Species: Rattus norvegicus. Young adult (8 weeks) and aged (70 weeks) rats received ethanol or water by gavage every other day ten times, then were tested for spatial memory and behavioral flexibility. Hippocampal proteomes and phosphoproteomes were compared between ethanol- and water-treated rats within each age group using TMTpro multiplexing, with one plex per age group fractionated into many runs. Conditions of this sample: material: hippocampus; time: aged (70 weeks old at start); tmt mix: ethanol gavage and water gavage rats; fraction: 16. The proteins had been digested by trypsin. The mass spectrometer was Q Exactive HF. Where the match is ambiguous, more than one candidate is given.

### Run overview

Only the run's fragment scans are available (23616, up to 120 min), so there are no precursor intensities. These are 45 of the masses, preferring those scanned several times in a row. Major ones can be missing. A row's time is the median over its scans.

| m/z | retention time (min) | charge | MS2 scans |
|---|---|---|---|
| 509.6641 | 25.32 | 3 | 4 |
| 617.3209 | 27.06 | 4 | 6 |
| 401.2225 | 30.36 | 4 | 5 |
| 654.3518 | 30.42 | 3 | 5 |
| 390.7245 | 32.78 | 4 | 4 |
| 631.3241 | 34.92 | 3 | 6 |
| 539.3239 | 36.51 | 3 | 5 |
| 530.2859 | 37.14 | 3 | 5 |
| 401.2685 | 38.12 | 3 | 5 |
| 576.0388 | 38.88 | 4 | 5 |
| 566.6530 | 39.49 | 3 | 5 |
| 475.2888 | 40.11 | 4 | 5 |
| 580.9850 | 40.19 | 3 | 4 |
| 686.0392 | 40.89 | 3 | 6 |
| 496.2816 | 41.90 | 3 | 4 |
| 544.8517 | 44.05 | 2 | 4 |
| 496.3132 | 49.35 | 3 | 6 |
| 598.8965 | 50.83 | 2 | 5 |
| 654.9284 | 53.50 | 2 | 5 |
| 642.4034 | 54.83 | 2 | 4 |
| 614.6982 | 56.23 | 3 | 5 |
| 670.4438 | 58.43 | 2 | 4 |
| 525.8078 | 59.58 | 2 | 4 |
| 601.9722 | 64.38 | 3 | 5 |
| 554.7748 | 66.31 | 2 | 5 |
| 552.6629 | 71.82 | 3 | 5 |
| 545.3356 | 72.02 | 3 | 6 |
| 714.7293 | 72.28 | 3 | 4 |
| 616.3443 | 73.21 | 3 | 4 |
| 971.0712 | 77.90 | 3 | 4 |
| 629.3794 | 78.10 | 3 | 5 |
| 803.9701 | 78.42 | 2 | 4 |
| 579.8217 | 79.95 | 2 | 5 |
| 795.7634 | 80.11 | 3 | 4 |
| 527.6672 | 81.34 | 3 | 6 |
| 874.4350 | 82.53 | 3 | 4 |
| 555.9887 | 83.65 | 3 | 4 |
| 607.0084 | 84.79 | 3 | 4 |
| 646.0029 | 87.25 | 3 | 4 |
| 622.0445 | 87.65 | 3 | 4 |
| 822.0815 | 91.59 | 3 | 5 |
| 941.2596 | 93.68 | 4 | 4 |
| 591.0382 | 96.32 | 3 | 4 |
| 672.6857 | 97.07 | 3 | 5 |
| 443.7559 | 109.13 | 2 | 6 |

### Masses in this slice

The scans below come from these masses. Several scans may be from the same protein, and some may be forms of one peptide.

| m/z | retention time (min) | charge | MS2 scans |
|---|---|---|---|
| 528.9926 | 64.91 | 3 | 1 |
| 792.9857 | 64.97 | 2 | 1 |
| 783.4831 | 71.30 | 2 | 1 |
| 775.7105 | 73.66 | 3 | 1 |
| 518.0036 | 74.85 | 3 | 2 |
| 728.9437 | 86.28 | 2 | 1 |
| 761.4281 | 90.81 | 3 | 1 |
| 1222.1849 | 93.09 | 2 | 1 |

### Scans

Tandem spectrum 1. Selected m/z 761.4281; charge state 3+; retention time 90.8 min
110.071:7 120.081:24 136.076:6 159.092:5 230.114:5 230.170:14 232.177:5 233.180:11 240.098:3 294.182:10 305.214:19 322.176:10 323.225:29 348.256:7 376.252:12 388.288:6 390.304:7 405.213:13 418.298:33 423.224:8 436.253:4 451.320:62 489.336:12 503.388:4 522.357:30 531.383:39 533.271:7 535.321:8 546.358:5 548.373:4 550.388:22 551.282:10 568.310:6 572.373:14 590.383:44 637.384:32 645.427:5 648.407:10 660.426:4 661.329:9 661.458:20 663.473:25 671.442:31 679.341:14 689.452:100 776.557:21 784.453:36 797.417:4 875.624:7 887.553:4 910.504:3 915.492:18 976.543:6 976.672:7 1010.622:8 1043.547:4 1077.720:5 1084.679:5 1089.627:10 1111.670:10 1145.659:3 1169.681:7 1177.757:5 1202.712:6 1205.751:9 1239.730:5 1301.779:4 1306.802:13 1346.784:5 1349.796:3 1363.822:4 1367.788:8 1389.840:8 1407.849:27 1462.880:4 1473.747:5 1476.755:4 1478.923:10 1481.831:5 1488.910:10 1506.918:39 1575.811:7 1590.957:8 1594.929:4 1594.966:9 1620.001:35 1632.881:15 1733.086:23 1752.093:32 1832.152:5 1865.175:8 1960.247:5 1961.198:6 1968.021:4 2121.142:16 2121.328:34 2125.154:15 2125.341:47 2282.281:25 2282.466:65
Fragment assignments: 120.081 [Imm-F] | 305.214 [cleaved tag] | 322.176 [int(PE[-18.0106]L)] | 348.256 [a1] | 376.252 [b1] | 423.224 [int(PE[-18.0106]LT)] | 451.320 [y1] | 489.336 [b2] | 522.357 [y2] | 551.282 [int(PE[-18.0106]LTQ)] | 572.373 [b3-H2O] | 590.383 [b3] | 637.384 [y3] | 661.458 [a4] | 671.442 [b4-H2O] | 679.341 [int(PE[-18.0106]LTQQ)] | 689.452 [b4] | 784.453 [y4] | 797.417 [y11 2+] | 915.492 [y5] | 1010.622 [b7] | 1043.547 [y6] | 1111.670 [b8] | 1239.730 [b9] | 1367.788 [b10] | 1575.811 [y11-H2O] | 2282.281 [p]
ID: [+304.2071]-ALTVPE[-18.0106]LTQQMFDAK[+304.2071] (fair) or [+304.2071]-ALTVPELT[-18.0106]QQMFDAK[+304.2071] (speculative)
From: Tubulin beta-4B chain (Tubb4b, Q6P9T8) (or a close relative)

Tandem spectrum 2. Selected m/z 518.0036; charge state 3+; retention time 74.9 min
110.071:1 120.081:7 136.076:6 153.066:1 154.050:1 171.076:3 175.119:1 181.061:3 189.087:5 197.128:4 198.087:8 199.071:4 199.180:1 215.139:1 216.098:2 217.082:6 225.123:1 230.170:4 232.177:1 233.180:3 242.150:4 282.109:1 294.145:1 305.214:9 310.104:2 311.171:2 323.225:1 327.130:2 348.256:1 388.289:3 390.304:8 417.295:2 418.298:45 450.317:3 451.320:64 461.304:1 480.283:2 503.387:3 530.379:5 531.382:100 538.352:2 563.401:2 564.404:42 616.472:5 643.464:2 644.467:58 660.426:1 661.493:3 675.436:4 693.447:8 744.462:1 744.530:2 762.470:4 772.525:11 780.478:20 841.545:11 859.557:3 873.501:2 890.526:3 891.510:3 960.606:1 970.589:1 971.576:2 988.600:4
Fragment assignments: 189.087 [int(SE-CO)] | 198.087 [int(QS-H2O)] | 199.071 [int(SE-H2O)] | 216.098 [int(QS)] | 217.082 [int(SE)] | 242.150 [int(LQ)] | 305.214 [cleaved tag] | 390.304 [a1] | 418.298 [b1] | 451.320 [y1] | 503.387 [a2] | 531.382 [b2] | 564.404 [y2] | 616.472 [a3] | 644.467 [b3] | 675.436 [y3-H2O] | 693.447 [y3] | 744.530 [a4] | 762.470 [y4-H2O] | 772.525 [b4] | 780.478 [y4] | 841.545 [b5-H2O] | 859.557 [b5] | 890.526 [y5-H2O] | 891.510 [y5-NH3] | 960.606 [a6] | 970.589 [b6-H2O] | 971.576 [b6-NH3] | 988.600 [b6]
ID: [+304.2071]-ILLQSELK[+304.2071] (firm)
From: Rho-associated protein kinase 1 (Rock1, Q63644)

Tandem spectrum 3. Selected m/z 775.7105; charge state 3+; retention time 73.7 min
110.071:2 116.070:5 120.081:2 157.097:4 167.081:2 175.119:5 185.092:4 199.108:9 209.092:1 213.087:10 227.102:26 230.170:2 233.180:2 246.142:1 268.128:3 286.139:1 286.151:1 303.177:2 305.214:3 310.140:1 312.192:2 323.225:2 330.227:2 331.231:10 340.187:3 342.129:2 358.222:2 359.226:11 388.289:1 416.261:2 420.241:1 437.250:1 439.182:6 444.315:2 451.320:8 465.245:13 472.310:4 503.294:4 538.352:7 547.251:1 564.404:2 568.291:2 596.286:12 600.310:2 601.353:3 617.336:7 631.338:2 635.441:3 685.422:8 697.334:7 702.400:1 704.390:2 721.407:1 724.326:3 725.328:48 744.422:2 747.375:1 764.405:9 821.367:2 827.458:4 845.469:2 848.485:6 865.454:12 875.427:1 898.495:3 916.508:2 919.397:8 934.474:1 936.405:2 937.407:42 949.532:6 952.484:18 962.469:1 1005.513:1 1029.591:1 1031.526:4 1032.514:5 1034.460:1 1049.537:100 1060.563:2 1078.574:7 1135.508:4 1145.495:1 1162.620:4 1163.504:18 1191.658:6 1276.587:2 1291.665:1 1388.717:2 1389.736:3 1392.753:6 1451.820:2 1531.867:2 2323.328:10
Fragment assignments: 120.081 [Imm-F] | 157.097 [int(PS-CO)] | 167.081 [int(PS-H2O)] | 175.119 [y1] | 185.092 [int(PS)] | 199.108 [int(EP-CO)] | 209.092 [int(EP-H2O)] | 213.087 [int(PD)] | 227.102 [int(EP)] | 268.128 [int(PST-H2O)] | 286.139 [int(PST)] | 286.151 [y2-NH3] | 303.177 [y2] | 305.214 [cleaved tag] | 310.140 [int(PDP)] | 340.187 [int(PEI)] | 342.129 [int(EPD)] | 416.261 [y3] | 437.250 [a1] | 439.182 [int(EPDP)] | 465.245 [b1] | 503.294 [y4] | 547.251 [int(PSTFN)] | 568.291 [a2] | 596.286 [b2] | 600.310 [y5-NH3] | 617.336 [y5] | 697.334 [a3] | 725.328 [b3] | 747.375 [y6-NH3] | 764.405 [y6] | 865.454 [y7] | 919.397 [b5-H2O] | 934.474 [y8-H2O] | 937.407 [b5] | 952.484 [y8] | 1031.526 [y9-H2O] | 1032.514 [y9-NH3] | 1034.460 [b6] | 1049.537 [y9] | 1135.508 [a7] | 1145.495 [b7-H2O] | 1162.620 [y10] | 1163.504 [b7] | 1276.587 [b8] | 1291.665 [y11] | 1388.717 [y12]
ID: [+304.2071]-C[+57.0215]MEPDPEIPSTFNSLQR (firm)
From: ADP-ribosylhydrolase ARH3 (Adprs, F7FP45)

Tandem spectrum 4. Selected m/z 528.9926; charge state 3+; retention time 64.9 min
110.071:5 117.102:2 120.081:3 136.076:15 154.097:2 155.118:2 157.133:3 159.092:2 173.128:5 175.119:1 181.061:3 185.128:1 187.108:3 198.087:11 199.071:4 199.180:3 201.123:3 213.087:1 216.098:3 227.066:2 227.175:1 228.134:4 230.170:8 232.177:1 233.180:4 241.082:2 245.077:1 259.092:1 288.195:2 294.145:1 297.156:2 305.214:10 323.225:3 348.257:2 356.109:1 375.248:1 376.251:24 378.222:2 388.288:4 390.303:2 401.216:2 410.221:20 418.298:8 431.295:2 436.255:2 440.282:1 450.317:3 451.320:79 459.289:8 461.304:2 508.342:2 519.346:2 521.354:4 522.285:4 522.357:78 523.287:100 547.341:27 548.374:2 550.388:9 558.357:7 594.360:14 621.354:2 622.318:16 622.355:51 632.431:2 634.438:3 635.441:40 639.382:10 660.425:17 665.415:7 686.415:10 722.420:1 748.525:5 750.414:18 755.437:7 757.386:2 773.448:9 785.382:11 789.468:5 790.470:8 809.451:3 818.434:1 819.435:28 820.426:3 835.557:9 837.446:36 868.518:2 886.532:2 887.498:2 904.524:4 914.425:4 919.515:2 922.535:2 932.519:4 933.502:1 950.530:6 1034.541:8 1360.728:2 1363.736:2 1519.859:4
Fragment assignments: 157.133 [int(LA-CO)] | 173.128 [int(SL-CO)] | 185.128 [int(LA)] | 198.087 [int(QS-H2O)] | 199.180 [int(LL-CO)] | 201.123 [int(SL)] | 216.098 [int(QS)] | 227.175 [int(LL)] | 228.134 [int(VQ)] | 305.214 [cleaved tag] | 348.257 [a1] | 376.251 [b1] | 451.320 [y1] | 459.289 [b2-CH4SO] | 522.357 [y2] | 523.287 [b2] | 558.357 [b3-CH4SO] | 594.360 [a3] | 622.355 [b3] | 635.441 [y3] | 686.415 [b4-CH4SO] | 722.420 [a4] | 748.525 [y4] | 750.414 [b4] | 773.448 [b5-CH4SO] | 809.451 [a5] | 819.435 [b5-H2O] | 820.426 [b5-NH3] | 835.557 [y5] | 837.446 [b5] | 886.532 [b6-CH4SO] | 922.535 [a6] | 932.519 [b6-H2O] | 933.502 [b6-NH3] | 950.530 [b6]
ID: [+304.2071]-AM[+15.9949]VQSLLAK[+304.2071] (firm)
From: ADP-ribosylhydrolase ARH3 (Adprs, F7FP45)

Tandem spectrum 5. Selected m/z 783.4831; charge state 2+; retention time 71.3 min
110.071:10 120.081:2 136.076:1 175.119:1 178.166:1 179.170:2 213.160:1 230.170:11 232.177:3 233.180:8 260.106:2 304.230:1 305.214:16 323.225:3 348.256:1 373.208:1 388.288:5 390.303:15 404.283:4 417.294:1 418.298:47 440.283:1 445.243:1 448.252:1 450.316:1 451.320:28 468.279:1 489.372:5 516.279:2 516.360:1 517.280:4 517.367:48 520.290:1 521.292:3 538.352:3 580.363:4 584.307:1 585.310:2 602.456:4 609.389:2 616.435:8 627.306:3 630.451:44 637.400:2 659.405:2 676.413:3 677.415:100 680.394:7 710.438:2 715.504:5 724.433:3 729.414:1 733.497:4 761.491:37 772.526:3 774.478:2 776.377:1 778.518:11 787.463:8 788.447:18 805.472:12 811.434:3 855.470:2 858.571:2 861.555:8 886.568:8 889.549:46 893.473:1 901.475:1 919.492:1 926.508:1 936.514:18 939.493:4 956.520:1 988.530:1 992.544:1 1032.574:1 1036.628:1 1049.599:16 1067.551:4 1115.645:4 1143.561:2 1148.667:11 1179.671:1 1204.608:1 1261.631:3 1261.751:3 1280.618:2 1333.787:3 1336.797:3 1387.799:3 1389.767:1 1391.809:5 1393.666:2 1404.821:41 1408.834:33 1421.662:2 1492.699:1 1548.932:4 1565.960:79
Fragment assignments: 213.160 [int(VL)] | 260.106 [int(MQ)] | 305.214 [cleaved tag] | 390.303 [a1] | 418.298 [b1] | 451.320 [y1] | 489.372 [a2] | 517.367 [b2] | 580.363 [y2] | 602.456 [a3] | 630.451 [b3] | 659.405 [y3-H2O] | 677.415 [y3] | 733.497 [a4] | 761.491 [b4] | 774.478 [p-H2O 2+] | 787.463 [y4-H2O] | 788.447 [y4-NH3] | 805.472 [y4] | 861.555 [a5] | 889.549 [b5] | 919.492 [y5-NH3] | 936.514 [y5] | 1032.574 [y6-NH3] | 1049.599 [y6] | 1115.645 [b7] | 1148.667 [y7] | 1565.960 [p]
ID: [+304.2071]-LVLMQPEK[+304.2071] (firm)
From: Protein disulfide-isomerase A4 (Pdia4, P38659)

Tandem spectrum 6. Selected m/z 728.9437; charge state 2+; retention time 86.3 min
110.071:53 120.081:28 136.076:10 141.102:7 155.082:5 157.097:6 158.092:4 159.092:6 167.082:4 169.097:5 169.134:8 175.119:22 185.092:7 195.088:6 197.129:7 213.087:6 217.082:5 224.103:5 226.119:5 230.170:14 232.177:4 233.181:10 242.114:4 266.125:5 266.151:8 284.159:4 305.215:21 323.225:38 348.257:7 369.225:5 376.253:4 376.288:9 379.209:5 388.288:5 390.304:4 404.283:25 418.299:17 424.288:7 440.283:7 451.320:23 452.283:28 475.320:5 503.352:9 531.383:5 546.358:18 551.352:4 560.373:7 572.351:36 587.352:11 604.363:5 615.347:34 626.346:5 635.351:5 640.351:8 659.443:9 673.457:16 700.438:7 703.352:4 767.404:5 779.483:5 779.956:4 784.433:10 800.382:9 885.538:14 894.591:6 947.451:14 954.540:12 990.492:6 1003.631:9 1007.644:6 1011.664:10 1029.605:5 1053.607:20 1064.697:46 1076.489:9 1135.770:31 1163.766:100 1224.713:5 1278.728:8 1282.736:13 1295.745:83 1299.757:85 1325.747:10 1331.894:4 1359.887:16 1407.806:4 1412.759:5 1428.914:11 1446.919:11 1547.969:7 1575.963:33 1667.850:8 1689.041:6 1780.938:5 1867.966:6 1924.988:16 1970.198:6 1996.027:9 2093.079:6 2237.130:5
Fragment assignments: 158.092 [y1-NH3] | 175.119 [y1] | 305.215 [cleaved tag] | 376.288 [a1] | 404.283 [b1] | 503.352 [b2] | 560.373 [b3] | 572.351 [y5] | 673.457 [b4] | 767.404 [y7-NH3] | 784.433 [y7] | 885.538 [b6] | 954.540 [y9] | 1053.607 [y10]
ID: [+304.2071]-VVGLPDLLGNR (good)
From: Telomere length regulation protein TEL2 homolog (Telo2, D3ZQ30)

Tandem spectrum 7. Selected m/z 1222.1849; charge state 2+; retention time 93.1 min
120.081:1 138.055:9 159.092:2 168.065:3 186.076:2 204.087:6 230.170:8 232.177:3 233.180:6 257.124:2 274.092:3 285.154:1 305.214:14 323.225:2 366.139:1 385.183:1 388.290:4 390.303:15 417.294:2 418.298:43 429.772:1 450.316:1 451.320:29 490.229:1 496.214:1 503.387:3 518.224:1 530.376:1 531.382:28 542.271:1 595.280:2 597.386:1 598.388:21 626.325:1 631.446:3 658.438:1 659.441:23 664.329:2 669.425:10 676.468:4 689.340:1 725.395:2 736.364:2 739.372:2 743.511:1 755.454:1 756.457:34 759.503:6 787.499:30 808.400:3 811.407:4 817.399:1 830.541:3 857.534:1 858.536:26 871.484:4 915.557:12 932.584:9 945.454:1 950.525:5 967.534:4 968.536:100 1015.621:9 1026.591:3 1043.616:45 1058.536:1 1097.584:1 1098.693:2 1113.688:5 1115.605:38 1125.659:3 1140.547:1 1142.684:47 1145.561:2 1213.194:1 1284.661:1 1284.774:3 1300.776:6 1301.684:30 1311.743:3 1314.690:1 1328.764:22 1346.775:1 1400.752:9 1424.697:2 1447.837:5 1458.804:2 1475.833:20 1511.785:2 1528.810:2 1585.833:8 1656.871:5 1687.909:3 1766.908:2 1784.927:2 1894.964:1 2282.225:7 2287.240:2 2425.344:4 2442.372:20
Fragment assignments: 120.081 [Imm-F] | 159.092 [Imm-W] | 257.124 [int(QQ)] | 285.154 [int(GQV)] | 305.214 [cleaved tag] | 385.183 [int(QQAG)] | 390.303 [a1] | 418.298 [b1] | 451.320 [y1] | 503.387 [a2] | 518.224 [int(PDSAF)] | 531.382 [b2] | 598.388 [y2] | 631.446 [a3] | 659.441 [b3] | 669.425 [y3] | 756.457 [y4] | 759.503 [a4] | 787.499 [b4] | 830.541 [a5] | 858.536 [b5] | 871.484 [y5] | 915.557 [b6] | 950.525 [y6-H2O] | 968.536 [y6] | 1015.621 [a7] | 1026.591 [b7-NH3] | 1043.616 [b7] | 1115.605 [y7] | 1125.659 [b8-NH3] | 1142.684 [b8] | 1284.661 [y8-NH3] | 1300.776 [a9] | 1301.684 [y8] | 1311.743 [b9-NH3] | 1328.764 [b9] | 1400.752 [y9] | 1447.837 [a10] | 1458.804 [b10-NH3] | 1475.833 [b10] | 1511.785 [y10-NH3] | 1528.810 [y10] | 1585.833 [y11] | 1656.871 [y12] | 1687.909 [b12] | 1766.908 [y13-H2O] | 1784.927 [y13] | 1894.964 [y14-H2O]
ID: [+304.2071]-IIQQAGQVWFPDSAFK[+304.2071] (firm)
From: Acetyl-CoA carboxylase 1 (Acaca, P11497)

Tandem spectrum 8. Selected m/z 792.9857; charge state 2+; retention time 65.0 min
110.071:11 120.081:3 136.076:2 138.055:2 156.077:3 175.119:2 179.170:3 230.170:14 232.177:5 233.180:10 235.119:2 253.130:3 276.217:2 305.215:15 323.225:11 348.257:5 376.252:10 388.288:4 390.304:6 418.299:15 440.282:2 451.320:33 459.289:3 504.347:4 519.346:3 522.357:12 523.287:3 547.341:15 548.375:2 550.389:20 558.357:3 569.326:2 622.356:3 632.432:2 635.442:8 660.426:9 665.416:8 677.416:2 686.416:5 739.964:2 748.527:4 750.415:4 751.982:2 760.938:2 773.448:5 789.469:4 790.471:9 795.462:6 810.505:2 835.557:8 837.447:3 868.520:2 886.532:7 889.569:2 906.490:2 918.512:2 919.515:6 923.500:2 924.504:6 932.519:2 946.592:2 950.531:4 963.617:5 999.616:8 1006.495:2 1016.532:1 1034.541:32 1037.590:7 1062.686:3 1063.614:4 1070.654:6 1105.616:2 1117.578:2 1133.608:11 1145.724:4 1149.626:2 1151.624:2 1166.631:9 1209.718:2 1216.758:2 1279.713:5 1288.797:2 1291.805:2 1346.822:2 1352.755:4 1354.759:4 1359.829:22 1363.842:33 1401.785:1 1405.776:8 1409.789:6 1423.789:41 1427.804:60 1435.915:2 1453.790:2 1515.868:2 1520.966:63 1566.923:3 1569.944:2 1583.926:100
Same neutral mass as scan 4, in a different charge state and at about the same time. Recurring here: scan 4's b4, b5, b6, y1, y2, y3, y4 and y5.
Fragment assignments: 305.215 [cleaved tag] | 348.257 [a1] | 376.252 [b1] | 451.320 [y1] | 459.289 [b2-CH4SO] | 504.347 [y2-H2O] | 522.357 [y2] | 523.287 [b2] | 558.357 [b3-CH4SO] | 622.356 [b3] | 635.442 [y3] | 686.416 [b4-CH4SO] | 748.527 [y4] | 750.415 [b4] | 773.448 [b5-CH4SO] | 835.557 [y5] | 837.447 [b5] | 886.532 [b6-CH4SO] | 932.519 [b6-H2O] | 946.592 [y6-NH3] | 950.531 [b6] | 963.617 [y6] | 999.616 [b7-CH4SO] | 1062.686 [y7] | 1063.614 [b7] | 1070.654 [b8-CH4SO] | 1145.724 [y8-CH4SO] | 1209.718 [y8]
ID: [+304.2071]-AM[+15.9949]VQSLLAK[+304.2071] (good)
From: ADP-ribosylhydrolase ARH3 (Adprs, F7FP45)

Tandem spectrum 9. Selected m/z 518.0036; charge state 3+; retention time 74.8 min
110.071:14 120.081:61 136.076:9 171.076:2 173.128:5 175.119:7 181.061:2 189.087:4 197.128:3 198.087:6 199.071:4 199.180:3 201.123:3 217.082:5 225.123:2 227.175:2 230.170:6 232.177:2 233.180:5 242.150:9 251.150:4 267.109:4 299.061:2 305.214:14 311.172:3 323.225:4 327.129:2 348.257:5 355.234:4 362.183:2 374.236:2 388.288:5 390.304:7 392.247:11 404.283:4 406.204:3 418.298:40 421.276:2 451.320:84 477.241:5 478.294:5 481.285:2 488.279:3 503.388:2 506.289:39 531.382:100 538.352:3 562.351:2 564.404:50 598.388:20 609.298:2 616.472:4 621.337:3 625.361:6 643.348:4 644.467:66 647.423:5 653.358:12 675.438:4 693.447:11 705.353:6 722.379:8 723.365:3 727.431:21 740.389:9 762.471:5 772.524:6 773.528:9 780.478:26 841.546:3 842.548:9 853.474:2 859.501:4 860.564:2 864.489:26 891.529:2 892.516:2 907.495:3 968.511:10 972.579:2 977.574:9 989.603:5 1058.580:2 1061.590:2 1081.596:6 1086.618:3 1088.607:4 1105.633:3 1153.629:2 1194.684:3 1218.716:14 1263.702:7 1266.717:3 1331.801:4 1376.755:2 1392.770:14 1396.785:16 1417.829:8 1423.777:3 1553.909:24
The same precursor as scan 2 and at about the same time. The peaks in common include scan 2's b1, b2, b3, b4, y1, y2, y3 and y4.
Fragment assignments: 189.087 [int(SE-CO)] | 199.071 [int(SE-H2O)] | 199.180 [int(LL-CO)] | 217.082 [int(SE)] | 227.175 [int(LL)] | 242.150 [int(LQ)] | 305.214 [cleaved tag] | 355.234 [int(LLQ)] | 390.304 [a1] | 418.298 [b1] | 451.320 [y1] | 503.388 [a2] | 531.382 [b2] | 564.404 [y2] | 616.472 [a3] | 644.467 [b3] | 675.438 [y3-H2O] | 693.447 [y3] | 762.471 [y4-H2O] | 772.524 [b4] | 780.478 [y4] | 841.546 [b5-H2O]
ID: [+304.2071]-ILLQSELK[+304.2071] (firm)
From: Rho-associated protein kinase 1 (Rock1, Q63644)

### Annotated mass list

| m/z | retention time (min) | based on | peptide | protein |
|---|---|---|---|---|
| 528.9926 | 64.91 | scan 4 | [+304.2071]-AM[+15.9949]VQSLLAK[+304.2071] | Adprs |
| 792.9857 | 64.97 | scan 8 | [+304.2071]-AM[+15.9949]VQSLLAK[+304.2071] | Adprs |
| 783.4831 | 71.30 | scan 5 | [+304.2071]-LVLMQPEK[+304.2071] | Pdia4 |
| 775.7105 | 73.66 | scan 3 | [+304.2071]-C[+57.0215]MEPDPEIPSTFNSLQR | Adprs |
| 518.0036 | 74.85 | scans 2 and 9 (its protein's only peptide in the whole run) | [+304.2071]-ILLQSELK[+304.2071] | Rock1 (rests on one peptide) |
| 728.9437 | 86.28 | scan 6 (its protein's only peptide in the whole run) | [+304.2071]-VVGLPDLLGNR | Telo2 (rests on one peptide) |
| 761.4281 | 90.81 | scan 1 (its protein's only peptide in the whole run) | [+304.2071]-ALTVPE[-18.0106]LTQQMFDAK[+304.2071] (site uncertain) | Tubb4b (or a close relative) (rests on one peptide) |
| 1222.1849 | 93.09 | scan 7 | [+304.2071]-IIQQAGQVWFPDSAFK[+304.2071] | Acaca |

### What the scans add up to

- Scans 3, 4 and 8: 2 peptides of ADP-ribosylhydrolase ARH3 (Adprs, F7FP45). These scans cover residues 90-98 and 293-309 of its 370 residues.